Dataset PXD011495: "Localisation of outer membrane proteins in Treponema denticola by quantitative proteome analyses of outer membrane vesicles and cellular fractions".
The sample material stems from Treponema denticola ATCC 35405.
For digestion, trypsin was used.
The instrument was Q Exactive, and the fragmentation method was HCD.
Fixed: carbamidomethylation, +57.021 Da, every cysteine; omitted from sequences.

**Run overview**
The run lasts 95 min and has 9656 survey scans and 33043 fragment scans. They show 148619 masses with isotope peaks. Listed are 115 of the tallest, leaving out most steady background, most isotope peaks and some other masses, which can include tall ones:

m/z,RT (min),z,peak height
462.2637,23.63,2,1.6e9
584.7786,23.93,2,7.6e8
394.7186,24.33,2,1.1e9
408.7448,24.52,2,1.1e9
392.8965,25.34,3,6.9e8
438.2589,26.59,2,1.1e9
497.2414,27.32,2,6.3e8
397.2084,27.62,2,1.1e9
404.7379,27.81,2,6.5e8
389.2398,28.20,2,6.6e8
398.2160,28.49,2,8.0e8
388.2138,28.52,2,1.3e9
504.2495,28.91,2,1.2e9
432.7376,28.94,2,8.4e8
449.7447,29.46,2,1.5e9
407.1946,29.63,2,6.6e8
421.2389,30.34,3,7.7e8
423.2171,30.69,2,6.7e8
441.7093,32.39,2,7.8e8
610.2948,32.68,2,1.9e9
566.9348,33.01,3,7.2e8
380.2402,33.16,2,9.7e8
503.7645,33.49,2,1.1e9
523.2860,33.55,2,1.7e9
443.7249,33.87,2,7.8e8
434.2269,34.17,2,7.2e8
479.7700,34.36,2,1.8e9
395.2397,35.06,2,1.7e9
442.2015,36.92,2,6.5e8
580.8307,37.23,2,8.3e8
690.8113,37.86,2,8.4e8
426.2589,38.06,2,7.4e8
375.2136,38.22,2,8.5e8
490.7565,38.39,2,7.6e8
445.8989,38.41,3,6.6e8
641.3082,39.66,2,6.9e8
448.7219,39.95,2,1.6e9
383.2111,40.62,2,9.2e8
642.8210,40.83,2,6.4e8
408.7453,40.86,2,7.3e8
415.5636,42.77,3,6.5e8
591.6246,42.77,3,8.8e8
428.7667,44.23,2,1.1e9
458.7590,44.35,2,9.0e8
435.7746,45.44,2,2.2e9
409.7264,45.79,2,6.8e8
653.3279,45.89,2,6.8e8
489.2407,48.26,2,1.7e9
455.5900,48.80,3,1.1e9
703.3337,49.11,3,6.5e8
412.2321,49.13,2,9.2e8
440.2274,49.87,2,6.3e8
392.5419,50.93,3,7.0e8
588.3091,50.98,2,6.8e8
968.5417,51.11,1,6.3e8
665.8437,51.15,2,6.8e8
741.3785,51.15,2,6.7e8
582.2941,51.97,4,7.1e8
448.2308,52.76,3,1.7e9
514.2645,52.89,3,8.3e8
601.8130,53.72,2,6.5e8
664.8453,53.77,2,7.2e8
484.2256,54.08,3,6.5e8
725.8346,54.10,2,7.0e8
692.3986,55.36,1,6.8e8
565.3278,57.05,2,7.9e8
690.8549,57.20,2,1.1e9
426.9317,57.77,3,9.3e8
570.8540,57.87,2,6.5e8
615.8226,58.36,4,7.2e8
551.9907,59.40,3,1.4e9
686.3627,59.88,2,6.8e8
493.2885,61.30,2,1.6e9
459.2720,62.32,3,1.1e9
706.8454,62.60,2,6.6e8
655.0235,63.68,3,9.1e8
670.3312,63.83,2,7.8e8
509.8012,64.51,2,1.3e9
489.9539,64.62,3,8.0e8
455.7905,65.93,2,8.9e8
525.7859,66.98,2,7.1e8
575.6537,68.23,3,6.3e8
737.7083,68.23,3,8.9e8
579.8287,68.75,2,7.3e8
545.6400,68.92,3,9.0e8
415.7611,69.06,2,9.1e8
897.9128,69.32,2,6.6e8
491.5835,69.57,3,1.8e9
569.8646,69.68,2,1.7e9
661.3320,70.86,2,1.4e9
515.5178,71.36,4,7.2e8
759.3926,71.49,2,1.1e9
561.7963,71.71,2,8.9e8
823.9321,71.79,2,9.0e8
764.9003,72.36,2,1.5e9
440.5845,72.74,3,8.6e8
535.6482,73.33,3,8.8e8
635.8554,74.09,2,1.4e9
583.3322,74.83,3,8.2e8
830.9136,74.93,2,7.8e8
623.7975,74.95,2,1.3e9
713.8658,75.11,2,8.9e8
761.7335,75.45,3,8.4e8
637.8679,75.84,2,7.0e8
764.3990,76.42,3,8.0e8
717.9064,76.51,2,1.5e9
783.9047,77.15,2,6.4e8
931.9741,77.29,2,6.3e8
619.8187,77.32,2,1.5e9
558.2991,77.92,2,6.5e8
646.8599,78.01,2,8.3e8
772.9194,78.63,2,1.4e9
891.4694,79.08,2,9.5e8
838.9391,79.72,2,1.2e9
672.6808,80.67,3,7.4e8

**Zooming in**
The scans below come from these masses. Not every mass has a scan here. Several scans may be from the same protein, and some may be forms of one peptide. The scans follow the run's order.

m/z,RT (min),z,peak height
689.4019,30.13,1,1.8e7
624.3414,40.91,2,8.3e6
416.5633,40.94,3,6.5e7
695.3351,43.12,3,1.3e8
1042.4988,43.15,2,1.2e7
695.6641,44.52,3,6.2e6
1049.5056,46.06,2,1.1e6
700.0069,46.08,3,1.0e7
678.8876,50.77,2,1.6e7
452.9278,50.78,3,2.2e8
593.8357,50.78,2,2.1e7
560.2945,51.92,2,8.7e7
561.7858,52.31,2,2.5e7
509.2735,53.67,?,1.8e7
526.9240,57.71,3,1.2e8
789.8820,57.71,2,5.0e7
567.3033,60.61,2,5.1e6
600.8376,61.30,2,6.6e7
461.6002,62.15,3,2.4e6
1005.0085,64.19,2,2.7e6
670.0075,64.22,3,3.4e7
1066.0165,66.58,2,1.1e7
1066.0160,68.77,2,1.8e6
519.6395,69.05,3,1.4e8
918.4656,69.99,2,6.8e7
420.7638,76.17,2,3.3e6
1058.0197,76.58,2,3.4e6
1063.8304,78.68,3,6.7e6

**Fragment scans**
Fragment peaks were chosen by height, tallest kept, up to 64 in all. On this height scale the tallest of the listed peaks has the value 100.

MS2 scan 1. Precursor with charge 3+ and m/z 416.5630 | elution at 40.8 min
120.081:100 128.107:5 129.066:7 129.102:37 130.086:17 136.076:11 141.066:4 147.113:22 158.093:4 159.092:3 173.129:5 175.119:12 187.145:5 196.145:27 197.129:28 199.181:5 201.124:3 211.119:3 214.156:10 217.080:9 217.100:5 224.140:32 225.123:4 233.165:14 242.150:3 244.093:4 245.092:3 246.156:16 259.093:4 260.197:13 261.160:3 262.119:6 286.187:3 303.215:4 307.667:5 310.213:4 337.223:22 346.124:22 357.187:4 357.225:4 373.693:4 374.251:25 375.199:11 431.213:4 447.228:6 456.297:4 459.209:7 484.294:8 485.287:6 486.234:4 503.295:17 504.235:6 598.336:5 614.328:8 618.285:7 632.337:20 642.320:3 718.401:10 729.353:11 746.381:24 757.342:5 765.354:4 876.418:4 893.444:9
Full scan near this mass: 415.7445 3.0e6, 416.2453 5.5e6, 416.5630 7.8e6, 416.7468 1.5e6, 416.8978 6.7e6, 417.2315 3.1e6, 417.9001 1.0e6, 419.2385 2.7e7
What it could be:
  QLLFNEEARK, 0.99
Source protein: Chaperonin GroEL (groEL, Q73NH7)
Fragment annotation:
| m/z | ion |
|---|---|
| 120.081 | imm(F) |
| 129.102 | y1-H2O |
| 130.086 | y1-NH3 |
| 147.113 | y1 |
| 214.156 | a2 |
| 224.140 | b2-H2O |
| 225.123 | b2-NH3 |
| 233.165 | internal LF-CO |
| 242.150 | b2 |
| 244.093 | internal NE |
| 259.093 | internal EE |
| 261.160 | internal LF |
| 262.119 | internal FN |
| 286.187 | y2-NH3 |
| 303.215 | y2 |
| 307.667 | y5-H2O++ |
| 337.223 | b3-H2O |
| 357.187 | internal EAR |
| 357.225 | y3-NH3 |
| 373.693 | y6++ |
| 374.251 | y3 |
| 447.228 | y7++ |
| 484.294 | b4-H2O |
| 485.287 | y4-H2O |
| 486.234 | internal EEAR |
| 503.295 | y4 |
| 598.336 | b5-H2O |
| 614.328 | y5-H2O |
| 632.337 | y5 |
| 729.353 | y6-NH3 |
| 746.381 | y6 |
| 876.418 | y7-NH3 |
| 893.444 | y7 |

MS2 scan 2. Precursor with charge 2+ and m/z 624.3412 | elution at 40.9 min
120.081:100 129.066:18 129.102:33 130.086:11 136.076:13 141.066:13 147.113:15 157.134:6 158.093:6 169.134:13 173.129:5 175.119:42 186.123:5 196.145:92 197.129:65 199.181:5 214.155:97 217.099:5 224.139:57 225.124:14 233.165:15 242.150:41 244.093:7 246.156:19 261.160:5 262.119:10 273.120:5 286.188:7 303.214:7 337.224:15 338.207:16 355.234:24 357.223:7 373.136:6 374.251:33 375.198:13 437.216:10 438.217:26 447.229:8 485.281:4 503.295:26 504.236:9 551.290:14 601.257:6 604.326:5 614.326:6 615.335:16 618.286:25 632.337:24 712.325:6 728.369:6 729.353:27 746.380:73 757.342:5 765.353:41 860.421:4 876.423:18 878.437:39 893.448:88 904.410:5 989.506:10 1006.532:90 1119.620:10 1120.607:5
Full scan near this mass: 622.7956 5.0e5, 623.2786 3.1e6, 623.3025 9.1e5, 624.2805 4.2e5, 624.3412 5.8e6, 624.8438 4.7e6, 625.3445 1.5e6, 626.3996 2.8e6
Same neutral mass as scan 1, at another charge and at about the same time. Recurring here: that scan's y1, y2, y3, y4, y5, y6, y7 and y7++.
What it could be:
  QLLFNEEARK, 0.99
Source protein: Chaperonin GroEL (groEL, Q73NH7)
Fragment annotation:
| m/z | ion |
|---|---|
| 120.081 | imm(F) |
| 129.102 | y1-H2O |
| 130.086 | y1-NH3 |
| 147.113 | y1 |
| 214.155 | a2 |
| 224.139 | b2-H2O |
| 225.124 | b2-NH3 |
| 233.165 | internal LF-CO |
| 242.150 | b2 |
| 244.093 | internal NE |
| 261.160 | internal LF |
| 262.119 | internal FN |
| 286.188 | y2-NH3 |
| 303.214 | y2 |
| 337.224 | b3-H2O |
| 338.207 | b3-NH3 |
| 355.234 | b3 |
| 357.223 | y3-NH3 |
| 373.136 | internal NEE |
| 374.251 | y3 |
| 447.229 | y7++ |
| 485.281 | b4-NH3 |
| 503.295 | y4 |
| 551.290 | b9++ |
| 614.326 | y5-H2O |
| 615.335 | precursor-H2O++ |
| 632.337 | y5 |
| 728.369 | b6-NH3 |
| 729.353 | y6-NH3 |
| 746.380 | y6 |
| 876.423 | y7-NH3 |
| 893.448 | y7 |
| 989.506 | y8-NH3 |
| 1006.532 | y8 |
| 1119.620 | y9 |

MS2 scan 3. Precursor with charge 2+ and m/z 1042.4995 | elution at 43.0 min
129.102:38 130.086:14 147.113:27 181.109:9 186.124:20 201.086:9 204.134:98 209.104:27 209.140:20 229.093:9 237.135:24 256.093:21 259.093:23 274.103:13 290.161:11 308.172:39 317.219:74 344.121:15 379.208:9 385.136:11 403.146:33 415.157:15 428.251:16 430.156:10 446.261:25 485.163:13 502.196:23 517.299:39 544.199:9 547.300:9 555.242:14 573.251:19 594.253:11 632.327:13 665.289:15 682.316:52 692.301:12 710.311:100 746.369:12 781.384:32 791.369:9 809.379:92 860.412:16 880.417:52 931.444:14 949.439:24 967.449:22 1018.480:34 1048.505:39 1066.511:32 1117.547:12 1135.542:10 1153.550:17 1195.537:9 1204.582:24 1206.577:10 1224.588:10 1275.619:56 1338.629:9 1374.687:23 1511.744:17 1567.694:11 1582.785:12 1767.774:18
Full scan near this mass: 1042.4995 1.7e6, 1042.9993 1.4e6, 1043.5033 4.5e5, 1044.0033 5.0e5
What it could be:
  GSEEVAHVASVSANNDAEIGK, 0.99
Source protein: Chaperonin GroEL (groEL, Q73NH7)
Fragment annotation:
| m/z | ion |
|---|---|
| 129.102 | y1-H2O |
| 130.086 | y1-NH3 |
| 147.113 | y1 |
| 181.109 | internal AH-CO |
| 186.124 | y2-H2O |
| 201.086 | internal AE |
| 204.134 | y2 |
| 209.104 | internal AH |
| 209.140 | internal HV-CO |
| 229.093 | internal NN |
| 237.135 | internal HV |
| 256.093 | b3-H2O |
| 259.093 | internal EE |
| 274.103 | b3 |
| 308.172 | internal VAH |
| 317.219 | y3 |
| 344.121 | internal NND |
| 379.208 | internal AHVA |
| 385.136 | b4-H2O |
| 403.146 | b4 |
| 415.157 | internal ANND |
| 428.251 | y4-H2O |
| 430.156 | internal NDAE |
| 446.261 | y4 |
| 517.299 | y5 |
| 555.242 | b6-H2O |
| 573.251 | b6 |
| 632.327 | y6 |
| 682.316 | a7 |
| 692.301 | b7-H2O |
| 710.311 | b7 |
| 746.369 | y7 |
| 781.384 | a8 |
| 791.369 | b8-H2O |
| 809.379 | b8 |
| 860.412 | y8 |
| 880.417 | b9 |
| 931.444 | y9 |
| 949.439 | b10-H2O |
| 967.449 | b10 |
| 1018.480 | y10 |
| 1048.505 | b11-H2O |
| 1066.511 | b11 |
| 1117.547 | y11 |
| 1135.542 | b12-H2O |
| 1153.550 | b12 |
| 1204.582 | y12 |
| 1206.577 | b13-H2O |
| 1224.588 | b13 |
| 1275.619 | y13 |
| 1338.629 | b14 |
| 1374.687 | y14 |
| 1511.744 | y15 |
| 1567.694 | b16 |
| 1582.785 | y16 |
| 1767.774 | b18 |

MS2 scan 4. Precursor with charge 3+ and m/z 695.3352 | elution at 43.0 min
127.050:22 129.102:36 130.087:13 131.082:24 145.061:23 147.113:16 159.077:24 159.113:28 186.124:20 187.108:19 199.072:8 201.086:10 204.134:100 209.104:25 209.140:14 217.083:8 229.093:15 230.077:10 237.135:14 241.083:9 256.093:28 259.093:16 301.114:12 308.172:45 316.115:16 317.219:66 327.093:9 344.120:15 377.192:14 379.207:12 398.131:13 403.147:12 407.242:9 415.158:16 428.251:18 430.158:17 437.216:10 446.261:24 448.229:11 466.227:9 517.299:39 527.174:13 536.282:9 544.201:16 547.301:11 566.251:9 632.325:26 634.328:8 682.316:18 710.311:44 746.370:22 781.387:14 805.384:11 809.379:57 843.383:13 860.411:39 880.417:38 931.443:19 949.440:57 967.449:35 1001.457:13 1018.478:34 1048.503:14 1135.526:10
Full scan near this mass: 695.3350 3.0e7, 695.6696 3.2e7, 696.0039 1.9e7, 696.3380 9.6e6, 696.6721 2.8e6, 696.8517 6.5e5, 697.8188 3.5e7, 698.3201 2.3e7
The same neutral mass as scan 3, in a different charge state and at about the same time. The peaks in common include scan 3's y3, y4, y5, y6, y7, y8, y9 and y10.
What it could be:
  GSEEVAHVASVSANNDAEIGK, 0.99
Source protein: Chaperonin GroEL (groEL, Q73NH7)
Fragment annotation:
| m/z | ion |
|---|---|
| 127.050 | b2-H2O |
| 129.102 | y1-H2O |
| 130.087 | y1-NH3 |
| 131.082 | internal AS-CO |
| 145.061 | b2 |
| 147.113 | y1 |
| 159.077 | internal AS |
| 159.113 | y3++ |
| 186.124 | y2-H2O |
| 187.108 | y2-NH3 |
| 199.072 | internal SE-H2O |
| 201.086 | internal AE |
| 204.134 | y2 |
| 209.104 | internal AH |
| 209.140 | internal HV-CO |
| 217.083 | internal SE |
| 229.093 | internal NN |
| 230.077 | internal ND |
| 237.135 | internal HV |
| 241.083 | internal EE-H2O |
| 256.093 | b3-H2O |
| 259.093 | internal EE |
| 301.114 | internal NDA |
| 308.172 | internal VAH |
| 316.115 | internal DAE |
| 317.219 | y3 |
| 344.120 | internal NND |
| 379.207 | internal AHVA |
| 403.147 | b4 |
| 407.242 | internal VAHV |
| 415.158 | internal ANND |
| 428.251 | y4-H2O |
| 430.158 | internal NDAE |
| 437.216 | internal EVAH |
| 446.261 | y4 |
| 466.227 | y9++ |
| 517.299 | y5 |
| 632.325 | y6 |
| 682.316 | a7 |
| 710.311 | b7 |
| 746.370 | y7 |
| 781.387 | a8 |
| 809.379 | b8 |
| 843.383 | y8-NH3 |
| 860.411 | y8 |
| 880.417 | b9 |
| 931.443 | y9 |
| 949.440 | b10-H2O |
| 967.449 | b10 |
| 1001.457 | y10-NH3 |
| 1018.478 | y10 |
| 1048.503 | b11-H2O |

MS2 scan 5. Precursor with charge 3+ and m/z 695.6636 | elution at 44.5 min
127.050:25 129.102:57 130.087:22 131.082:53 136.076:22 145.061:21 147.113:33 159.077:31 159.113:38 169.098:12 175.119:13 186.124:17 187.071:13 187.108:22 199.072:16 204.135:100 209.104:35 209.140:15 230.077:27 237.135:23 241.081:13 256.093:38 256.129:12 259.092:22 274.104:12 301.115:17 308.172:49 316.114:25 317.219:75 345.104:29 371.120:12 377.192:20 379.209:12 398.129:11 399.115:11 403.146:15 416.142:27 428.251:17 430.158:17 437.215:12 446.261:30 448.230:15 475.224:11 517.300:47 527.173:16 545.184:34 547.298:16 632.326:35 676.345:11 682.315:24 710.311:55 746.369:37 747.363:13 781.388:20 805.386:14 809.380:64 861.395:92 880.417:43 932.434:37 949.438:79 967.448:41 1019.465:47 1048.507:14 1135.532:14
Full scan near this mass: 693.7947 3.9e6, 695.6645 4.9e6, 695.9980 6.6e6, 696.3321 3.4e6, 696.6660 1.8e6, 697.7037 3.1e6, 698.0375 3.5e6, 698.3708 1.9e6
Compared with scan 3, this peptide measures about 0.98 Da heavier. Recurring here: that scan's b10, y1, y2, y3, y4, y5, y6 and y7. Shifted by that mass: that scan's y8 to 861.395, y9 to 932.434, y10 to 1019.465.
What it could be:
  GSEEVAHVASVSAN(deam)NDAEIGK, 0.75
  GSEEVAHVASVSANN(deam)DAEIGK, 0.25
Too few site-determining ions to place the modification firmly.
Source protein: Chaperonin GroEL (groEL, Q73NH7)
Fragment annotation for the leading candidate:
| m/z | ion |
|---|---|
| 127.050 | b2-H2O |
| 129.102 | y1-H2O |
| 130.087 | y1-NH3 |
| 131.082 | internal AS-CO |
| 145.061 | b2 |
| 147.113 | y1 |
| 159.077 | internal AS |
| 159.113 | y3++ |
| 186.124 | y2-H2O |
| 187.071 | internal AN(deam) |
| 187.108 | y2-NH3 |
| 204.135 | y2 |
| 209.104 | internal AH |
| 209.140 | internal HV-CO |
| 230.077 | internal N(deam)N |
| 237.135 | internal HV |
| 241.081 | internal EE-H2O |
| 256.093 | b3-H2O |
| 259.092 | internal EE |
| 274.104 | b3 |
| 301.115 | internal AN(deam)N |
| 308.172 | internal VAH |
| 316.114 | internal DAE |
| 317.219 | y3 |
| 345.104 | internal N(deam)ND |
| 379.209 | internal AHVA |
| 403.146 | b4 |
| 416.142 | internal AN(deam)ND |
| 428.251 | y4-H2O |
| 430.158 | internal NDAE |
| 437.215 | internal EVAH |
| 446.261 | y4 |
| 475.224 | b10-H2O++ |
| 517.300 | y5 |
| 632.326 | y6 |
| 682.315 | a7 |
| 710.311 | b7 |
| 746.369 | y7 |
| 781.388 | a8 |
| 809.380 | b8 |
| 861.395 | y8 |
| 880.417 | b9 |
| 932.434 | y9 |
| 949.438 | b10-H2O |
| 967.448 | b10 |
| 1019.465 | y10 |
| 1048.507 | b11-H2O |
| 1135.532 | b12-H2O |

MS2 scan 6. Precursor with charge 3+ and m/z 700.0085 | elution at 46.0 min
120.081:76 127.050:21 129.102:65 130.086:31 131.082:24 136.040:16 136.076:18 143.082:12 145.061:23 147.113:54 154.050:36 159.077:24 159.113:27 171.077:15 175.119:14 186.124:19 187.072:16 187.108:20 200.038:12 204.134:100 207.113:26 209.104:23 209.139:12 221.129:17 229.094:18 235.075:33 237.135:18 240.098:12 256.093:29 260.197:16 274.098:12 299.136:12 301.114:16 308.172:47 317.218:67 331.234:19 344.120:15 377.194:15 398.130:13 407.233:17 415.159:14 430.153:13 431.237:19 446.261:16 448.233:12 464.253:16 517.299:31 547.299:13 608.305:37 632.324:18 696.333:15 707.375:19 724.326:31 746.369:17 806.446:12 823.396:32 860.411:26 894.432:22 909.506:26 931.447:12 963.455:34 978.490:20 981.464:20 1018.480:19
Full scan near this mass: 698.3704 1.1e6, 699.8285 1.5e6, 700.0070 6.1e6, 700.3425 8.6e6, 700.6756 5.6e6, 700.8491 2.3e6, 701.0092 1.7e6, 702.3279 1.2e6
Compared with scan 3, this peptide measures about 14.02 Da heavier. Shared peaks include scan 3's y3, y4, y5, y6, y7, y8, y9 and y10. Shifted by that mass: scan 3's b7 to 724.326, b8 to 823.396, b9 to 894.432, b10 to 981.464.
What it could be:
  GSEE(me)VAHVASVSANNDAEIGK, 0.80
Source protein: Chaperonin GroEL (groEL, Q73NH7), if the peptide is right
Fragment annotation:
| m/z | ion |
|---|---|
| 127.050 | b2-H2O |
| 129.102 | y1-H2O |
| 130.086 | y1-NH3 |
| 131.082 | internal AS-CO |
| 145.061 | b2 |
| 147.113 | y1 |
| 159.077 | internal AS |
| 159.113 | y3++ |
| 186.124 | y2-H2O |
| 187.072 | internal DA |
| 187.108 | y2-NH3 |
| 204.134 | y2 |
| 209.104 | internal AH |
| 209.139 | internal HV-CO |
| 229.094 | internal NN |
| 237.135 | internal HV |
| 256.093 | b3-H2O |
| 301.114 | internal NDA |
| 308.172 | internal VAH |
| 317.218 | y3 |
| 344.120 | internal NND |
| 415.159 | internal ANND |
| 446.261 | y4 |
| 517.299 | y5 |
| 632.324 | y6 |
| 696.333 | a7 |
| 724.326 | b7 |
| 746.369 | y7 |
| 823.396 | b8 |
| 860.411 | y8 |
| 894.432 | b9 |
| 931.447 | y9 |
| 963.455 | b10-H2O |
| 981.464 | b10 |
| 1018.480 | y10 |

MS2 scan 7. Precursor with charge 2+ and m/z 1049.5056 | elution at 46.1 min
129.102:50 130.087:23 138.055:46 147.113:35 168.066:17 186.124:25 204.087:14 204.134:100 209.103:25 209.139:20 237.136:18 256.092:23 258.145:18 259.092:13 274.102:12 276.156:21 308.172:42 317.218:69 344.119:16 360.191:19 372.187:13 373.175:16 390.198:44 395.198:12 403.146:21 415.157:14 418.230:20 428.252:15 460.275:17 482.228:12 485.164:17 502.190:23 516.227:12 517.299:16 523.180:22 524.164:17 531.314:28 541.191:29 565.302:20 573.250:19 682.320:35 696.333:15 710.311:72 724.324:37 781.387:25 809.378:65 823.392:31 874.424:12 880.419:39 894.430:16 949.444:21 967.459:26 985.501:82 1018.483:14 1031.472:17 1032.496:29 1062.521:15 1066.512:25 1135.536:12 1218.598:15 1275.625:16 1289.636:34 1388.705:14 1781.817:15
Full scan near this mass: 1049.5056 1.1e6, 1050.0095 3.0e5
Relative to scan 3, this peptide measures about 14.01 Da heavier. The peaks in common include scan 3's b7, b8, b9, b10, b11, y1, y2 and y3. Shifted by that mass: scan 3's y4 to 460.275, y5 to 531.314, y8 to 874.424, y10 to 1032.496, y12 to 1218.598.
What it could be:
  GSEEVAHVASVSANNDAE(me)IGK, 0.85
Source protein: Chaperonin GroEL (groEL, Q73NH7)
Fragment annotation:
| m/z | ion |
|---|---|
| 129.102 | y1-H2O |
| 130.087 | y1-NH3 |
| 147.113 | y1 |
| 186.124 | y2-H2O |
| 204.134 | y2 |
| 209.103 | internal AH |
| 209.139 | internal HV-CO |
| 237.136 | internal HV |
| 256.092 | b3-H2O |
| 258.145 | internal VAS |
| 259.092 | internal EE |
| 274.102 | b3 |
| 308.172 | internal VAH |
| 317.218 | y3 |
| 344.119 | internal NND |
| 372.187 | internal VSAN |
| 403.146 | b4 |
| 415.157 | internal ANND |
| 460.275 | y4 |
| 531.314 | y5 |
| 573.250 | b6 |
| 682.320 | a7 |
| 710.311 | b7 |
| 781.387 | a8 |
| 809.378 | b8 |
| 874.424 | y8 |
| 880.419 | b9 |
| 949.444 | b10-H2O |
| 967.459 | b10 |
| 1032.496 | y10 |
| 1066.512 | b11 |
| 1135.536 | b12-H2O |
| 1218.598 | y12 |
| 1289.636 | y13 |
| 1388.705 | y14 |

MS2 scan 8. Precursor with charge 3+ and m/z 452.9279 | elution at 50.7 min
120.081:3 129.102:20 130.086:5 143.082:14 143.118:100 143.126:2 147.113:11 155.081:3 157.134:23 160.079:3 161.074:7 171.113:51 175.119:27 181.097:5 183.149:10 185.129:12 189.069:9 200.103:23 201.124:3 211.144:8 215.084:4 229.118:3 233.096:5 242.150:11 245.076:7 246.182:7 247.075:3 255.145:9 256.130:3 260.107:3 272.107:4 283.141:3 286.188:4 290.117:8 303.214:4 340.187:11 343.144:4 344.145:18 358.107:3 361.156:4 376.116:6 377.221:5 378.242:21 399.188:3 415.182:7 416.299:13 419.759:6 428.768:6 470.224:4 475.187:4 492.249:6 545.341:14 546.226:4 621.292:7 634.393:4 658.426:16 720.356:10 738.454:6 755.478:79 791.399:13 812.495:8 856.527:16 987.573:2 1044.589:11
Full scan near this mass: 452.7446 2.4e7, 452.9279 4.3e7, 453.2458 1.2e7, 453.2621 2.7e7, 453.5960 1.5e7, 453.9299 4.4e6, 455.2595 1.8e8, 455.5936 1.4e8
What it could be:
  AVAAGMTPLELKR, 0.99
Source protein: Chaperonin GroEL (groEL, Q73NH7)
Fragment annotation:
| m/z | ion |
|---|---|
| 143.082 | internal AA |
| 143.118 | a2 |
| 161.074 | internal GM-CO |
| 171.113 | b2 |
| 175.119 | y1 |
| 183.149 | internal PL-CO |
| 189.069 | internal GM |
| 200.103 | internal AAG |
| 211.144 | internal PL |
| 215.084 | internal MT-H2O |
| 233.096 | internal MT |
| 242.150 | b3 |
| 260.107 | internal AGM |
| 272.107 | internal GMT-H2O |
| 286.188 | y2-NH3 |
| 290.117 | internal GMT |
| 303.214 | y2 |
| 340.187 | internal PLE |
| 361.156 | internal AGMT |
| 378.242 | y6++ |
| 416.299 | y3 |
| 419.759 | y7-H2O++ |
| 428.768 | y7++ |
| 545.341 | y4 |
| 658.426 | y5 |
| 738.454 | y6-NH3 |
| 755.478 | y6 |
| 856.527 | y7 |
| 987.573 | y8 |
| 1044.589 | y9 |

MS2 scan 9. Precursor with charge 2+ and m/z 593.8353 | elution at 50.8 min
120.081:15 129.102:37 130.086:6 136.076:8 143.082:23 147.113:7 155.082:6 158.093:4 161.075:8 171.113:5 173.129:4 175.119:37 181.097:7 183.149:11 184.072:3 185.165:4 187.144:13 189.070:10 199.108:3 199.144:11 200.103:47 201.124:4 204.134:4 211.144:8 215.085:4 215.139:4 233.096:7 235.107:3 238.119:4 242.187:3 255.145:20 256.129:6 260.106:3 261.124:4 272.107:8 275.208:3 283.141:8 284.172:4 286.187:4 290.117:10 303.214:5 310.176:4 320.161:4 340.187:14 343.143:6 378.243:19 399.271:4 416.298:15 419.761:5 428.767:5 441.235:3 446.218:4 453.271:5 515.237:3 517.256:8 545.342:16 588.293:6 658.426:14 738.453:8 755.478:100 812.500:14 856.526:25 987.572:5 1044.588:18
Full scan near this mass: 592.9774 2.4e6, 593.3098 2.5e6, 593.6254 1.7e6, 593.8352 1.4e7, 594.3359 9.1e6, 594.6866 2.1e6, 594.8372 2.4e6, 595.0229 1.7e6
Relative to scan 8, this peptide measures about 170.11 Da lighter. The two peak together, so the shorter may have broken off the longer in the ion source. Shared peaks include that scan's y4, y5, y6, y6++, y7, y7++, y8 and y9.
What it could be:
  AAGMTPLELKR, 0.99
Source protein: Chaperonin GroEL (groEL, Q73NH7)
Fragment annotation:
| m/z | ion |
|---|---|
| 143.082 | b2 |
| 158.093 | y1-NH3 |
| 161.075 | internal GM-CO |
| 171.113 | internal TP-CO |
| 175.119 | y1 |
| 181.097 | internal TP-H2O |
| 183.149 | internal PL-CO |
| 189.070 | internal GM |
| 199.108 | internal TP |
| 200.103 | b3 |
| 211.144 | internal PL |
| 215.085 | internal MT-H2O |
| 233.096 | internal MT |
| 242.187 | internal LK |
| 260.106 | internal AGM |
| 272.107 | internal GMT-H2O |
| 286.187 | y2-NH3 |
| 290.117 | internal GMT |
| 303.214 | y2 |
| 340.187 | internal PLE |
| 378.243 | y6++ |
| 399.271 | y3-NH3 |
| 416.298 | y3 |
| 419.761 | y7-H2O++ |
| 428.767 | y7++ |
| 441.235 | internal TPLE |
| 453.271 | internal PLEL |
| 545.342 | y4 |
| 658.426 | y5 |
| 738.453 | y6-NH3 |
| 755.478 | y6 |
| 856.526 | y7 |
| 987.572 | y8 |
| 1044.588 | y9 |

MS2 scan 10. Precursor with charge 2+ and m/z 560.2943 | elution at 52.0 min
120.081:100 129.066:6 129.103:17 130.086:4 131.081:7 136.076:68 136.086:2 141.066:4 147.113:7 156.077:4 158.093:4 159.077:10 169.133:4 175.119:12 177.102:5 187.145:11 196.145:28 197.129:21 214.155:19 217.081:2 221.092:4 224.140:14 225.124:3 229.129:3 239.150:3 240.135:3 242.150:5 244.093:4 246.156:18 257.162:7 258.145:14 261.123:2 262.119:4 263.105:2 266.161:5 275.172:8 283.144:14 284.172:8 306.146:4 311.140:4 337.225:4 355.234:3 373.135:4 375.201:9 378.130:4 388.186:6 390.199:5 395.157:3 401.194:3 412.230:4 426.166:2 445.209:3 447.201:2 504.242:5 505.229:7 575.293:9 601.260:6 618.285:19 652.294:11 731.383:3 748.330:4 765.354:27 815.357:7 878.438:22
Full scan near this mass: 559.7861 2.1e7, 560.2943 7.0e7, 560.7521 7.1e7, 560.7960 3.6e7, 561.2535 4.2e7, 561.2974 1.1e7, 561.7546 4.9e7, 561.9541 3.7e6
Against scan 1, the neutral mass is about 128.09 Da lighter. Recurring here: that scan's b2. Shifted by that mass: scan 1's y2 to 175.119 (y1 here), y3 to 246.156 (y2 here), y4 to 375.201 (y3 here), y5 to 504.242 (y4 here), y6 to 618.285 (y5 here).
What it could be:
  QLLFNEEAR, 0.99
Source protein: Chaperonin GroEL (groEL, Q73NH7)
Fragment annotation:
| m/z | ion |
|---|---|
| 120.081 | imm(F) |
| 158.093 | y1-NH3 |
| 175.119 | y1 |
| 214.155 | a2 |
| 224.140 | b2-H2O |
| 225.124 | b2-NH3 |
| 229.129 | y2-NH3 |
| 242.150 | b2 |
| 244.093 | internal NE |
| 246.156 | y2 |
| 262.119 | internal FN |
| 337.225 | b3-H2O |
| 355.234 | b3 |
| 373.135 | internal NEE |
| 375.201 | y3 |
| 504.242 | y4 |
| 601.260 | y5-NH3 |
| 618.285 | y5 |
| 748.330 | y6-NH3 |
| 765.354 | y6 |
| 878.438 | y7 |
Probably mixed in: TGFYFDDQK (2+, m/z 560.75): y1 147.113, b2 159.077, y2 275.172, b3 306.146, y3 390.199, y4 505.229, y5 652.294, y6 815.357

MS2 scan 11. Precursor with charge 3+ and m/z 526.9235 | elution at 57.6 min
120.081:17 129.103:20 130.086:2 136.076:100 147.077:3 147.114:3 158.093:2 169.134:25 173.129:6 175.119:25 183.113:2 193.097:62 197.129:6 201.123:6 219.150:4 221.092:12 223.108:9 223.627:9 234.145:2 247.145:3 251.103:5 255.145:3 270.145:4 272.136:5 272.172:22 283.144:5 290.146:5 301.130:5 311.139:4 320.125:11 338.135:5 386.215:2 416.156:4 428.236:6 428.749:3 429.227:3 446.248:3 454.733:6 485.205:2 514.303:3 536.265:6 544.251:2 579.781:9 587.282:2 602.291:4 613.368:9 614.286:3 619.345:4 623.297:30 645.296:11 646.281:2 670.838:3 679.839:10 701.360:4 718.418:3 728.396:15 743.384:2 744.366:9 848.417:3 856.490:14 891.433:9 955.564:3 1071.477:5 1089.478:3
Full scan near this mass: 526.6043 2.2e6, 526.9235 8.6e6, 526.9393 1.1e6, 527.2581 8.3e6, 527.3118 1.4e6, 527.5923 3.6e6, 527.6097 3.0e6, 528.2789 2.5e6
What it could be:
  GYISSYFVTDRDR, 0.99
Source protein: Chaperonin GroEL (groEL, Q73NH7)
Fragment annotation:
| m/z | ion |
|---|---|
| 120.081 | imm(F) |
| 136.076 | imm(Y) |
| 158.093 | y1-NH3 |
| 173.129 | internal IS-CO |
| 175.119 | y1 |
| 183.113 | internal IS-H2O |
| 193.097 | a2 |
| 201.123 | internal IS |
| 219.150 | internal FV-CO |
| 221.092 | b2 |
| 223.108 | internal SY-CO |
| 223.627 | y3++ |
| 247.145 | internal FV |
| 251.103 | internal SY |
| 272.136 | y2-H2O |
| 283.144 | internal YF-CO |
| 290.146 | y2 |
| 311.139 | internal YF |
| 320.125 | internal SSY-H2O |
| 338.135 | internal SSY |
| 428.236 | y3-H2O |
| 446.248 | y3 |
| 454.733 | y7++ |
| 485.205 | internal SSYF |
| 536.265 | y8++ |
| 544.251 | y4-NH3 |
| 579.781 | y9++ |
| 614.286 | y10-H2O++ |
| 623.297 | y10++ |
| 645.296 | y5-NH3 |
| 670.838 | y11-H2O++ |
| 679.839 | y11++ |
| 743.384 | y6-H2O |
| 744.366 | y6-NH3 |
| 891.433 | y7-NH3 |

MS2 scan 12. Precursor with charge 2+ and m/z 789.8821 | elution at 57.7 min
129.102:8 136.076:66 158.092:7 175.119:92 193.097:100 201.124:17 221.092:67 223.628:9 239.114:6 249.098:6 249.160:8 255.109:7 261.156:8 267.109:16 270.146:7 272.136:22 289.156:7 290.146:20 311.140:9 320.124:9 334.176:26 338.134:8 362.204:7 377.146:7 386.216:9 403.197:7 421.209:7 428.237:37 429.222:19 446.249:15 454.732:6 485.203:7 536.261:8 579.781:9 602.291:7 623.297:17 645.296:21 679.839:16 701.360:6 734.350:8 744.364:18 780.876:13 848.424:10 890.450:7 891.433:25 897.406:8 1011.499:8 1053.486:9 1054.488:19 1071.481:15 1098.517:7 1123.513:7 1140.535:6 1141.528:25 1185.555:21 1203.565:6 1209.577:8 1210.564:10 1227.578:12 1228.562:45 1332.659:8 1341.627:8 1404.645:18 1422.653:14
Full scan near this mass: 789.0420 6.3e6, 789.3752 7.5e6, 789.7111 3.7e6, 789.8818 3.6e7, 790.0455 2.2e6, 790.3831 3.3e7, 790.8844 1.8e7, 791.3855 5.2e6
The same neutral mass as scan 11, at another charge and at about the same time. Recurring here: scan 11's y1, y2, y3, y7++, y8++, y9++, y10++ and y11++.
What it could be:
  GYISSYFVTDRDR, 0.99
Source protein: Chaperonin GroEL (groEL, Q73NH7)
Fragment annotation:
| m/z | ion |
|---|---|
| 136.076 | imm(Y) |
| 158.092 | y1-NH3 |
| 175.119 | y1 |
| 193.097 | a2 |
| 201.124 | internal IS |
| 221.092 | b2 |
| 272.136 | y2-H2O |
| 290.146 | y2 |
| 311.140 | internal YF |
| 320.124 | internal SSY-H2O |
| 334.176 | b3 |
| 338.134 | internal SSY |
| 403.197 | b4-H2O |
| 421.209 | b4 |
| 428.237 | y3-H2O |
| 429.222 | y3-NH3 |
| 446.249 | y3 |
| 454.732 | y7++ |
| 485.203 | internal SSYF |
| 536.261 | y8++ |
| 579.781 | y9++ |
| 623.297 | y10++ |
| 645.296 | y5-NH3 |
| 679.839 | y11++ |
| 744.364 | y6-NH3 |
| 780.876 | precursor-H2O++ |
| 890.450 | y7-H2O |
| 891.433 | y7-NH3 |
| 1054.488 | y8-NH3 |
| 1140.535 | y9-H2O |
| 1141.528 | y9-NH3 |
| 1227.578 | y10-H2O |
| 1228.562 | y10-NH3 |
| 1404.645 | b12 |

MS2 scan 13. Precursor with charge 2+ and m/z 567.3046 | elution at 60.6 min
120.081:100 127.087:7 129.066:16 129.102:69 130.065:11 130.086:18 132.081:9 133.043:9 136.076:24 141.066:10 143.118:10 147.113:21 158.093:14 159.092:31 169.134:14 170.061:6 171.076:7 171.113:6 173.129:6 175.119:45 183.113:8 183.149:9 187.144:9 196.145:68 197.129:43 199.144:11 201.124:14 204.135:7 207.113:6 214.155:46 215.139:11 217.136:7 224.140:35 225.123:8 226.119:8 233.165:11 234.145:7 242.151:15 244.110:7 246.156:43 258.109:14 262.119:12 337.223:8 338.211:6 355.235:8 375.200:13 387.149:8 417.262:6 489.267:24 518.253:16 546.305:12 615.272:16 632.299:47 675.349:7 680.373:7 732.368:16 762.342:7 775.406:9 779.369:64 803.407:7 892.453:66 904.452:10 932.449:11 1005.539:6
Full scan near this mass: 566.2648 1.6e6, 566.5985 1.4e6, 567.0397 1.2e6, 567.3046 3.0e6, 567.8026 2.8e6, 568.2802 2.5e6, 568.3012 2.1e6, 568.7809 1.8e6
Compared with scan 10, the neutral mass is about 14.02 Da heavier. Recurring here: that scan's b2, b3, y1, y2 and y3. Moved by the same mass: scan 10's y4 to 518.253, y5 to 632.299, y6 to 779.369, y7 to 892.453.
What it could be:
  QLLFNE(me)EAR, 0.90
Source protein: Chaperonin GroEL (groEL, Q73NH7)
Fragment annotation:
| m/z | ion |
|---|---|
| 120.081 | imm(F) |
| 158.093 | y1-NH3 |
| 175.119 | y1 |
| 214.155 | a2 |
| 224.140 | b2-H2O |
| 225.123 | b2-NH3 |
| 242.151 | b2 |
| 246.156 | y2 |
| 258.109 | internal NE(me) |
| 262.119 | internal FN |
| 337.223 | b3-H2O |
| 338.211 | b3-NH3 |
| 355.235 | b3 |
| 375.200 | y3 |
| 387.149 | internal NE(me)E |
| 518.253 | y4 |
| 615.272 | y5-NH3 |
| 632.299 | y5 |
| 762.342 | y6-NH3 |
| 779.369 | y6 |
| 892.453 | y7 |
| 1005.539 | y8 |

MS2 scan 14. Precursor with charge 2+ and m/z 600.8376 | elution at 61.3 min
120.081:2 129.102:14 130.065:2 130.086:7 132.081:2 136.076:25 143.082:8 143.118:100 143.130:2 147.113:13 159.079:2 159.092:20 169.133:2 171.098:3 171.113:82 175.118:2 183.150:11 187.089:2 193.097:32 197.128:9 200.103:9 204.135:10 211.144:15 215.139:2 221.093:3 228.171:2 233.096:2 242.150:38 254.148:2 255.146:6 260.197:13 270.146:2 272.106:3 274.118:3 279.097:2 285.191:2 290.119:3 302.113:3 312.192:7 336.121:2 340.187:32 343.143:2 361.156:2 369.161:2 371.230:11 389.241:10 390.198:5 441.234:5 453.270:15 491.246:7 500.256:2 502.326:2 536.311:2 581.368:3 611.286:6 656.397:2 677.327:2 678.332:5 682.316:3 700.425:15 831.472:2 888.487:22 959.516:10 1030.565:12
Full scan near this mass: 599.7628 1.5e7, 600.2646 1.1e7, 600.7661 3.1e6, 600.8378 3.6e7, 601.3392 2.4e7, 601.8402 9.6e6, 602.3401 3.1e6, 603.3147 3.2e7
Relative to scan 8, the neutral mass is about 156.10 Da lighter. Recurring here: scan 8's b2 and b3. Moved by the same mass: scan 8's y2 to 147.113 (y1 here), y3 to 260.197 (y2 here), y4 to 389.241 (y3 here), y5 to 502.326 (y4 here), y7 to 700.425 (y6 here).
What it could be:
  AVAAGMTPLELK, 0.99
Source protein: Chaperonin GroEL (groEL, Q73NH7)
Fragment annotation:
| m/z | ion |
|---|---|
| 129.102 | y1-H2O |
| 130.086 | y1-NH3 |
| 143.082 | internal AA |
| 143.118 | a2 |
| 147.113 | y1 |
| 171.113 | b2 |
| 183.150 | internal PL-CO |
| 200.103 | internal AAG |
| 211.144 | internal PL |
| 233.096 | internal MT |
| 242.150 | b3 |
| 260.197 | y2 |
| 272.106 | internal GMT-H2O |
| 290.119 | internal GMT |
| 312.192 | internal TPL |
| 340.187 | internal PLE |
| 361.156 | internal AGMT |
| 371.230 | y3-H2O |
| 389.241 | y3 |
| 441.234 | internal TPLE |
| 453.270 | internal PLEL |
| 502.326 | y4 |
| 581.368 | y5-H2O |
| 700.425 | y6 |
| 831.472 | y7 |
| 888.487 | y8 |
| 959.516 | y9 |
| 1030.565 | y10 |
Probably mixed in: GYDWWTGEGK (2+, m/z 599.76): y2 204.135, b2 221.093, b3 336.121, y4 390.198, y5 491.246, y6 677.327

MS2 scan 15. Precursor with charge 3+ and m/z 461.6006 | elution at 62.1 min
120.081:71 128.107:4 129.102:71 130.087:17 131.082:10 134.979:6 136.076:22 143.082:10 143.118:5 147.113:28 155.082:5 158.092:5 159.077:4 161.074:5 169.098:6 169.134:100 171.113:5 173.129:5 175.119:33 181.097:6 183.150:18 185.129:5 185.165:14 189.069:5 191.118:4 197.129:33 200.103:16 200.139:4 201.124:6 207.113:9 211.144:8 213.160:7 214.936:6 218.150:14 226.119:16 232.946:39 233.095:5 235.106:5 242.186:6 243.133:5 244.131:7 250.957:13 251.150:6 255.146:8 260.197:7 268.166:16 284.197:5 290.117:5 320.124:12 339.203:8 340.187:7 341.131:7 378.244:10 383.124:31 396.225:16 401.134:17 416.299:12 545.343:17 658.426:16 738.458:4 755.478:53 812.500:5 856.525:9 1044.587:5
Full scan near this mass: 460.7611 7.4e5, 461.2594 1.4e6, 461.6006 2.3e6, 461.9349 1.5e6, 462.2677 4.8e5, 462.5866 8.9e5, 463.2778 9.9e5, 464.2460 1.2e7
Relative to scan 8, this peptide measures about 26.02 Da heavier. Recurring here: that scan's y1, y3, y4, y5, y6, y6++, y7 and y9. Moved by the same mass: scan 8's b2 to 197.129, b3 to 268.166.
What it could be:
  (+26)-AVAAGMTPLELKR, 0.85
Source protein: Chaperonin GroEL (groEL, Q73NH7)
Fragment annotation:
| m/z | ion |
|---|---|
| 158.092 | y1-NH3 |
| 169.134 | a2 |
| 175.119 | y1 |
| 197.129 | b2 |
| 200.103 | internal AAG |
| 200.139 | y3-NH3++ |
| 268.166 | b3 |
| 290.117 | internal GMT |
| 339.203 | b4 |
| 340.187 | internal PLE |
| 378.244 | y6++ |
| 396.225 | b5 |
| 416.299 | y3 |
| 545.343 | y4 |
| 658.426 | y5 |
| 738.458 | y6-NH3 |
| 755.478 | y6 |
| 856.525 | y7 |
| 1044.587 | y9 |

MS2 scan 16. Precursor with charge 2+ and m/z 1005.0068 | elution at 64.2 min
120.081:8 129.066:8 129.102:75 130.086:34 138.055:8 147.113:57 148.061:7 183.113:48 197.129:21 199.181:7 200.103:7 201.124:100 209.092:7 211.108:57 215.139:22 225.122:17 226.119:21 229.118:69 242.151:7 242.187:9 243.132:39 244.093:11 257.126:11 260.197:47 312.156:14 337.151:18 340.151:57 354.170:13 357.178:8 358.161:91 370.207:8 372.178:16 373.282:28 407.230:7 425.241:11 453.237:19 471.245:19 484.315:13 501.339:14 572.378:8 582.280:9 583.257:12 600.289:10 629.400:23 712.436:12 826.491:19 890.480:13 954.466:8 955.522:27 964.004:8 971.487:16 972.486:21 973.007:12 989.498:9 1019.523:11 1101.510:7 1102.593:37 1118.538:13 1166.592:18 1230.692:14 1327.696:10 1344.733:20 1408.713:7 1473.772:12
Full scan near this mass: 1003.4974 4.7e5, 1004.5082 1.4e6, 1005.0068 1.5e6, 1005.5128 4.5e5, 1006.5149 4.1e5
What it could be:
  EVELENKFENM(ox)GAQLLK at M+1, 0.99
Source protein: Chaperonin GroEL (groEL, Q73NH7)
Fragment annotation:
| m/z | ion |
|---|---|
| 120.081 | imm(F) |
| 129.066 | internal GA |
| 129.102 | y1-H2O |
| 130.086 | y1-NH3 |
| 147.113 | y1 |
| 200.103 | internal AQ |
| 201.124 | a2 |
| 211.108 | b2-H2O |
| 229.118 | b2 |
| 242.151 | internal QL |
| 242.187 | y2-H2O |
| 244.093 | internal EN |
| 257.126 | internal GAQ |
| 260.197 | y2 |
| 340.151 | b3-H2O |
| 357.178 | internal LEN |
| 358.161 | b3 |
| 370.207 | internal GAQL |
| 372.178 | internal ELE |
| 373.282 | y3 |
| 453.237 | b4-H2O |
| 471.245 | b4 |
| 484.315 | y4-NH3 |
| 501.339 | y4 |
| 572.378 | y5 |
| 582.280 | b5-H2O |
| 600.289 | b5 |
| 629.400 | y6 |
| 712.436 | y7-CH4SO |
| 890.480 | y8 |
| 955.522 | y9-CH4SO |
| 971.487 | b8-H2O |
| 972.486 | b8-H2O 13C |
| 989.498 | b8 |
| 1019.523 | y9 |
| 1101.510 | b9-NH3 |
| 1102.593 | y10-CH4SO |
| 1118.538 | b9 |
| 1166.592 | y10 |
| 1230.692 | y11-CH4SO |
| 1344.733 | y12-CH4SO |
| 1473.772 | y13-CH4SO |

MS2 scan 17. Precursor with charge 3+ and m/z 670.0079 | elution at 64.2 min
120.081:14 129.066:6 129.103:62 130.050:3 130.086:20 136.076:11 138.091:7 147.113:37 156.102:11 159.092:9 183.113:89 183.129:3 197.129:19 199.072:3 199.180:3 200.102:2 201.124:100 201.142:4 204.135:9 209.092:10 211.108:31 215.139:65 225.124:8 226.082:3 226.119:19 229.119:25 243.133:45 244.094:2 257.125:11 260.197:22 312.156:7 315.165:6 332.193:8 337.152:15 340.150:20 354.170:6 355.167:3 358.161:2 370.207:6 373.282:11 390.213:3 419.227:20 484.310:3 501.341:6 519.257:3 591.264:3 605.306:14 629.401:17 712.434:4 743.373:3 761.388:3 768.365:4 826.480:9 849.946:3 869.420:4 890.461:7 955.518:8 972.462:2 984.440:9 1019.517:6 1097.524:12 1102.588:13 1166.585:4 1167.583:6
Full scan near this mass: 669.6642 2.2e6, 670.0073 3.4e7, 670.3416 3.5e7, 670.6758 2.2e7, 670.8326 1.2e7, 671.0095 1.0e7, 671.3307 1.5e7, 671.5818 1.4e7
What it could be:
  EVELENKFENM(ox)GAQLLK, 0.99
Source protein: Chaperonin GroEL (groEL, Q73NH7)
Fragment annotation:
| m/z | ion |
|---|---|
| 120.081 | imm(F) |
| 129.103 | y1-H2O |
| 130.086 | y1-NH3 |
| 147.113 | y1 |
| 201.124 | a2 |
| 211.108 | b2-H2O |
| 229.119 | b2 |
| 257.125 | internal GAQ |
| 260.197 | y2 |
| 340.150 | b3-H2O |
| 358.161 | b3 |
| 370.207 | internal GAQL |
| 373.282 | y3 |
| 390.213 | internal NKF |
| 484.310 | y4-NH3 |
| 501.341 | y4 |
| 519.257 | internal ENKF |
| 629.401 | y6 |
| 712.434 | y7-CH4SO |
| 826.480 | y8-CH4SO |
| 955.518 | y9-CH4SO |
| 972.462 | b8-NH3 |
| 1019.517 | y9 |
| 1102.588 | y10-CH4SO |
| 1166.585 | y10 |

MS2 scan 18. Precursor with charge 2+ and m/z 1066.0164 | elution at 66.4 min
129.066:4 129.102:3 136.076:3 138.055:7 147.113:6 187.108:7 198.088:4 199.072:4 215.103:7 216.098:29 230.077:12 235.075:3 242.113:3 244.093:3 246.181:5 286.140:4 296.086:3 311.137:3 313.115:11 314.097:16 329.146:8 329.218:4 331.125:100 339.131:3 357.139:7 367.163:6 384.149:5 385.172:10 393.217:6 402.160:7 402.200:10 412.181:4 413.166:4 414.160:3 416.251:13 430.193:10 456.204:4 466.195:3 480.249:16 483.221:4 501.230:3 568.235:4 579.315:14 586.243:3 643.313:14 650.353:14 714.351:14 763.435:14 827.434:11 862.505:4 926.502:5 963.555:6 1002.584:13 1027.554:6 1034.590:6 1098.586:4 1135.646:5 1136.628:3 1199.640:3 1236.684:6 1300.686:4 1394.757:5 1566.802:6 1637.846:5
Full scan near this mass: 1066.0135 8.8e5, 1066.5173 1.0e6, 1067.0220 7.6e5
What it could be:
  TNDVAGDGTTTATVLAYSM(ox)VK, 0.99
Source protein: Chaperonin GroEL (groEL, Q73NH7)
Fragment annotation:
| m/z | ion |
|---|---|
| 129.066 | internal AG |
| 129.102 | y1-H2O |
| 136.076 | imm(Y) |
| 147.113 | y1 |
| 187.108 | internal DV-CO |
| 198.088 | b2-H2O |
| 199.072 | b2-NH3 |
| 215.103 | internal DV |
| 216.098 | b2 |
| 230.077 | internal ND |
| 235.075 | internal SM(ox) |
| 244.093 | internal AGD |
| 246.181 | y2 |
| 286.140 | internal DVA |
| 313.115 | b3-H2O |
| 314.097 | b3-NH3 |
| 329.146 | internal NDV |
| 329.218 | y3-CH4SO |
| 331.125 | b3 |
| 393.217 | y3 |
| 402.200 | a4 |
| 412.181 | b4-H2O |
| 413.166 | b4-NH3 |
| 416.251 | y4-CH4SO |
| 430.193 | b4 |
| 480.249 | y4 |
| 483.221 | b5-H2O |
| 501.230 | b5 |
| 579.315 | y5-CH4SO |
| 643.313 | y5 |
| 650.353 | y6-CH4SO |
| 714.351 | y6 |
| 763.435 | y7-CH4SO |
| 827.434 | y7 |
| 862.505 | y8-CH4SO |
| 926.502 | y8 |
| 963.555 | y9-CH4SO |
| 1027.554 | y9 |
| 1034.590 | y10-CH4SO |
| 1098.586 | y10 |
| 1199.640 | y11 |
| 1236.684 | y12-CH4SO |
| 1300.686 | y12 |
| 1394.757 | y14-CH4SO |
| 1566.802 | y16-CH4SO |
| 1637.846 | y17-CH4SO |

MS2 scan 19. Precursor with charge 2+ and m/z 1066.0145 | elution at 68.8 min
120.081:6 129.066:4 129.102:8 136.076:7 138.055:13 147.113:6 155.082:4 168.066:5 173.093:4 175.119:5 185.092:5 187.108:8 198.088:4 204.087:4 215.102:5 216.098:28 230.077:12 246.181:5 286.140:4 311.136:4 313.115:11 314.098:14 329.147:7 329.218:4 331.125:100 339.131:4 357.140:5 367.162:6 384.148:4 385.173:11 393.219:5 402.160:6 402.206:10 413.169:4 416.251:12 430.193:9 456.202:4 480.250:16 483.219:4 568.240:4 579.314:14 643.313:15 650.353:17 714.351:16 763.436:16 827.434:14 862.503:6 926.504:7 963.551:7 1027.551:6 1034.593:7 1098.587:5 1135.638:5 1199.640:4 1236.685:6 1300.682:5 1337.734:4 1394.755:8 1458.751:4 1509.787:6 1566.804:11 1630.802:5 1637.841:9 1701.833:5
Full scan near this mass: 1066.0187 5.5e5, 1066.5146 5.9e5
Same precursor as scan 18, but 2 min later. The peaks in common include scan 18's y5, y6, y7, y8, y9, y10, y11 and y12.
What it could be:
  TNDVAGDGTTTATVLAYSM(ox)VK, 0.99
Source protein: Chaperonin GroEL (groEL, Q73NH7)
Fragment annotation:
| m/z | ion |
|---|---|
| 129.066 | internal AG |
| 129.102 | y1-H2O |
| 136.076 | imm(Y) |
| 147.113 | y1 |
| 155.082 | internal TA-H2O |
| 173.093 | internal TA |
| 187.108 | internal DV-CO |
| 198.088 | b2-H2O |
| 215.102 | internal DV |
| 216.098 | b2 |
| 230.077 | internal ND |
| 246.181 | y2 |
| 286.140 | internal DVA |
| 313.115 | b3-H2O |
| 314.098 | b3-NH3 |
| 329.147 | internal NDV |
| 329.218 | y3-CH4SO |
| 331.125 | b3 |
| 393.219 | y3 |
| 413.169 | b4-NH3 |
| 416.251 | y4-CH4SO |
| 430.193 | b4 |
| 480.250 | y4 |
| 483.219 | b5-H2O |
| 579.314 | y5-CH4SO |
| 643.313 | y5 |
| 650.353 | y6-CH4SO |
| 714.351 | y6 |
| 763.436 | y7-CH4SO |
| 827.434 | y7 |
| 862.503 | y8-CH4SO |
| 926.504 | y8 |
| 963.551 | y9-CH4SO |
| 1027.551 | y9 |
| 1034.593 | y10-CH4SO |
| 1098.587 | y10 |
| 1135.638 | y11-CH4SO |
| 1199.640 | y11 |
| 1236.685 | y12-CH4SO |
| 1300.682 | y12 |
| 1337.734 | y13-CH4SO |
| 1394.755 | y14-CH4SO |
| 1458.751 | y14 |
| 1509.787 | y15-CH4SO |
| 1566.804 | y16-CH4SO |
| 1630.802 | y16 |
| 1637.841 | y17-CH4SO |
| 1701.833 | y17 |

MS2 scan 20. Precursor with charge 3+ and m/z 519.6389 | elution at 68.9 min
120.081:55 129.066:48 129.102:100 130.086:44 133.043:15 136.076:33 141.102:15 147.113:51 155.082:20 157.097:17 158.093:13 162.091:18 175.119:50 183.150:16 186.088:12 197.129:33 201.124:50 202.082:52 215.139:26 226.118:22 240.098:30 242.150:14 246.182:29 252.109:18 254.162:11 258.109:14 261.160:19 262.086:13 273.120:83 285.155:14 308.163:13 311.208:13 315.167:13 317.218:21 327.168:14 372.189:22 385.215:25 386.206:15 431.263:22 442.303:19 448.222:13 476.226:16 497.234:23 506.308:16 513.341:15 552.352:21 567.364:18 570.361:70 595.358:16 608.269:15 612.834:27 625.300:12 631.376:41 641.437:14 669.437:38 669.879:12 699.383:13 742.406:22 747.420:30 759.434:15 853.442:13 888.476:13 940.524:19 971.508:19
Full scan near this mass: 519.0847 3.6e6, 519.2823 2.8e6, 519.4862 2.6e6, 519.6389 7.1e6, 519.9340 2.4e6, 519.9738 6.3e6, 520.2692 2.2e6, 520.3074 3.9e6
What it could be:
  KSLLAGVEQISNAVK, 0.99
Source protein: Chaperonin GroEL (groEL, Q73NH7)
Fragment annotation:
| m/z | ion |
|---|---|
| 129.102 | y1-H2O |
| 130.086 | y1-NH3 |
| 147.113 | y1 |
| 242.150 | internal LAG |
| 246.182 | y2 |
| 273.120 | internal SNA |
| 285.155 | internal NAV |
| 311.208 | b3-H2O |
| 315.167 | internal ISN |
| 317.218 | y3 |
| 372.189 | internal SNAV |
| 386.206 | internal ISNA |
| 431.263 | y4 |
| 442.303 | b4 |
| 513.341 | b5 |
| 552.352 | b6-H2O |
| 570.361 | b6 |
| 631.376 | y6 |
| 641.437 | a7 |
| 669.437 | b7 |
| 742.406 | y7-NH3 |
| 759.434 | y7 |
| 888.476 | y8 |

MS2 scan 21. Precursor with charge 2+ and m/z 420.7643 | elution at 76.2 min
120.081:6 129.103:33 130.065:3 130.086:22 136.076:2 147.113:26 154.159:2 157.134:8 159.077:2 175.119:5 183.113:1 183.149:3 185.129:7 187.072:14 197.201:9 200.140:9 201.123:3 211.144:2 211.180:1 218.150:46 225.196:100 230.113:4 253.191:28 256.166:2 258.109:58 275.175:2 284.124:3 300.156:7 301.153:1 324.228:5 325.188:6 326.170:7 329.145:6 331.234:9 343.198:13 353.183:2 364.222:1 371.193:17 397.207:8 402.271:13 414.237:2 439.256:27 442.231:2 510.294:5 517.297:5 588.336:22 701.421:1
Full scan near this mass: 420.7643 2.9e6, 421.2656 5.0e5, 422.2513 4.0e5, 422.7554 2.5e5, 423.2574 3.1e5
What it could be:
  (+26)-IIADAIAK, 0.90
Source protein: Chaperonin GroEL (groEL, Q73NH7)
Fragment annotation:
| m/z | ion |
|---|---|
| 129.103 | y1-H2O |
| 130.086 | y1-NH3 |
| 147.113 | y1 |
| 157.134 | internal IA-CO |
| 159.077 | internal AD-CO |
| 185.129 | internal IA |
| 187.072 | internal AD |
| 200.140 | y2-H2O |
| 201.123 | y2-NH3 |
| 218.150 | y2 |
| 225.196 | a2 |
| 253.191 | b2 |
| 256.166 | internal AIA |
| 258.109 | internal ADA |
| 300.156 | internal IAD |
| 324.228 | b3 |
| 331.234 | y3 |
| 371.193 | internal IADA |
| 402.271 | y4 |
| 439.256 | b4 |
| 510.294 | b5 |
| 517.297 | y5 |
| 588.336 | y6 |
| 701.421 | y7 |

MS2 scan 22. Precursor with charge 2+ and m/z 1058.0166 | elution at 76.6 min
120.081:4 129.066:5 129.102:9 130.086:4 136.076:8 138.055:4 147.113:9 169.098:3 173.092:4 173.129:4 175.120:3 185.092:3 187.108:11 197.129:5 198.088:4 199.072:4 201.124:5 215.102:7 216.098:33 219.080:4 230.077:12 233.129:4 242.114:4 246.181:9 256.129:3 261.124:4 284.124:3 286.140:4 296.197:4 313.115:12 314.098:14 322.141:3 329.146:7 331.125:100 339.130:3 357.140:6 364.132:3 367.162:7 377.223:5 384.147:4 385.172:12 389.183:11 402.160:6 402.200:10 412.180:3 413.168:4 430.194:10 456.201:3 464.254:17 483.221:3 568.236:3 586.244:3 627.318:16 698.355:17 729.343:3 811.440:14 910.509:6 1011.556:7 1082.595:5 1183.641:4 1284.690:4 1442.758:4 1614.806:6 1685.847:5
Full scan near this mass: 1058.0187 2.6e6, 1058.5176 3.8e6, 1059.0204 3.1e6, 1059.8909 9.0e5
Compared with scan 19, this peptide measures about 16.00 Da lighter. The peaks in common include scan 19's b2, b3, b4, y1 and y2. Shifted by that mass: scan 19's y3 to 377.223, y4 to 464.254, y5 to 627.318, y6 to 698.355, y7 to 811.440.
What it could be:
  TNDVAGDGTTTATVLAYSMVK, 0.99
Source protein: Chaperonin GroEL (groEL, Q73NH7)
Fragment annotation:
| m/z | ion |
|---|---|
| 129.066 | internal AG |
| 129.102 | y1-H2O |
| 130.086 | y1-NH3 |
| 136.076 | imm(Y) |
| 147.113 | y1 |
| 173.092 | internal TA |
| 173.129 | internal TV-CO |
| 187.108 | internal DV-CO |
| 198.088 | b2-H2O |
| 199.072 | b2-NH3 |
| 201.124 | internal TV |
| 215.102 | internal DV |
| 216.098 | b2 |
| 219.080 | internal SM |
| 230.077 | internal ND |
| 246.181 | y2 |
| 286.140 | internal DVA |
| 313.115 | b3-H2O |
| 314.098 | b3-NH3 |
| 322.141 | internal AYS |
| 329.146 | internal NDV |
| 331.125 | b3 |
| 377.223 | y3 |
| 402.200 | a4 |
| 412.180 | b4-H2O |
| 413.168 | b4-NH3 |
| 430.194 | b4 |
| 464.254 | y4 |
| 483.221 | b5-H2O |
| 627.318 | y5 |
| 698.355 | y6 |
| 811.440 | y7 |
| 910.509 | y8 |
| 1011.556 | y9 |
| 1082.595 | y10 |
| 1183.641 | y11 |
| 1284.690 | y12 |
| 1442.758 | y14 |
| 1614.806 | y16 |
| 1685.847 | y17 |

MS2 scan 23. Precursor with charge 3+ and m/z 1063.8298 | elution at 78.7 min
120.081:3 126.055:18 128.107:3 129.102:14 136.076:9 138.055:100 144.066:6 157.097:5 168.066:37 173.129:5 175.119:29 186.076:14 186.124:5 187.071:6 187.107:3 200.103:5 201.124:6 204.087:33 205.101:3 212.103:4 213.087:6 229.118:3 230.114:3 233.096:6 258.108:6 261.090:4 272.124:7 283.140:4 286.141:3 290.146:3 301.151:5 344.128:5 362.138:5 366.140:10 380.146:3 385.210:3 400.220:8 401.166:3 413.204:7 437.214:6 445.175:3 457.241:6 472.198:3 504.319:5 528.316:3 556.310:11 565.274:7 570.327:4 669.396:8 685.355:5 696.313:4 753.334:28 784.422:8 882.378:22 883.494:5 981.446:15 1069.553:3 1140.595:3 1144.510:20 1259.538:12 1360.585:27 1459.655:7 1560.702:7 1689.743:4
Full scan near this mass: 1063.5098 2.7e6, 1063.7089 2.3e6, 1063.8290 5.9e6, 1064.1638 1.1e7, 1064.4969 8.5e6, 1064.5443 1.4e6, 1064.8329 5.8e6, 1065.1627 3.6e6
What it could be:
  VGKDGVIDVGEAQTMETVTDYVEGMQFDR, 0.99
Source protein: Chaperonin GroEL (groEL, Q73NH7)
Fragment annotation:
| m/z | ion |
|---|---|
| 120.081 | imm(F) |
| 129.102 | a2 |
| 136.076 | imm(Y) |
| 157.097 | b2 |
| 173.129 | internal TV-CO |
| 175.119 | y1 |
| 186.124 | internal GK |
| 187.071 | internal GE |
| 200.103 | internal AQ |
| 201.124 | internal TV |
| 205.101 | internal TM-CO |
| 212.103 | internal QT-H2O |
| 229.118 | internal ID |
| 230.114 | internal QT |
| 233.096 | internal TM |
| 258.108 | internal GEA |
| 261.090 | internal ME |
| 272.124 | internal DGV |
| 283.140 | y4++ |
| 286.141 | internal VGE |
| 290.146 | y2 |
| 301.151 | internal GKD |
| 344.128 | internal TME-H2O |
| 362.138 | internal TME |
| 380.146 | internal TDY |
| 385.210 | internal DGVI |
| 400.220 | b4 |
| 401.166 | internal DVGE |
| 437.214 | y3 |
| 457.241 | b5 |
| 528.316 | a6 |
| 556.310 | b6 |
| 565.274 | y4 |
| 669.396 | b7 |
| 685.355 | b14++ |
| 696.313 | y5 |
| 753.334 | y6 |
| 784.422 | b8 |
| 882.378 | y7 |
| 883.494 | b9 |
| 981.446 | y8 |
| 1069.553 | b11 |
| 1140.595 | b12 |
| 1144.510 | y9 |
| 1259.538 | y10 |
| 1360.585 | y11 |
| 1459.655 | y12 |
| 1560.702 | y13 |
| 1689.743 | y14 |

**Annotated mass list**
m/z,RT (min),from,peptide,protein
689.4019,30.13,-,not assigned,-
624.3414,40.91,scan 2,QLLFNEEARK,groEL
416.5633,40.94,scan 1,QLLFNEEARK,groEL
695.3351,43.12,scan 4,GSEEVAHVASVSANNDAEIGK,groEL
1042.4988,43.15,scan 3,GSEEVAHVASVSANNDAEIGK,groEL
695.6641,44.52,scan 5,GSEEVAHVASVSAN(deam)NDAEIGK (site uncertain),groEL
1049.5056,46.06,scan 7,GSEEVAHVASVSANNDAE(me)IGK,groEL
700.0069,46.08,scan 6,GSEE(me)VAHVASVSANNDAEIGK (uncertain),"groEL, if the peptide is right"
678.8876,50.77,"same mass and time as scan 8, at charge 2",AVAAGMTPLELKR,groEL
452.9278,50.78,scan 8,AVAAGMTPLELKR,groEL
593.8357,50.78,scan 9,AAGMTPLELKR,groEL
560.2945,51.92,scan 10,QLLFNEEAR,groEL
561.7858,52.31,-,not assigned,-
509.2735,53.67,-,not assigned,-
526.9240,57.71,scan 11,GYISSYFVTDRDR,groEL
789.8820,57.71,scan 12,GYISSYFVTDRDR,groEL
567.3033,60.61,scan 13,QLLFNE(me)EAR,groEL
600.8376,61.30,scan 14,AVAAGMTPLELK,groEL
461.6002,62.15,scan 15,(+26)-AVAAGMTPLELKR,groEL
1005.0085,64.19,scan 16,EVELENKFENM(ox)GAQLLK at M+1,groEL
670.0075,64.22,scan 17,EVELENKFENM(ox)GAQLLK,groEL
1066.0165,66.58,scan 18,TNDVAGDGTTTATVLAYSM(ox)VK,groEL
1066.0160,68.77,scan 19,TNDVAGDGTTTATVLAYSM(ox)VK,groEL
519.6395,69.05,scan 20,KSLLAGVEQISNAVK,groEL
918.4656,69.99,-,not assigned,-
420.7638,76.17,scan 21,(+26)-IIADAIAK,groEL
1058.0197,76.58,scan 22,TNDVAGDGTTTATVLAYSMVK,groEL
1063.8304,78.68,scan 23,VGKDGVIDVGEAQTMETVTDYVEGMQFDR,groEL

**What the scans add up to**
- Scans 1, 2, 3, 4, 5, 7, 8, 9, 10, 11, 12, 13, 14, 15, 16, 17, 18, 19, 20, 21, 22 and 23: 12 peptides of Chaperonin GroEL (groEL, Q73NH7). These scans cover residues 4-27, 58-74, 80-100, 105-117 and 139-209 of its 544 residues. Scan 6 may belong here too.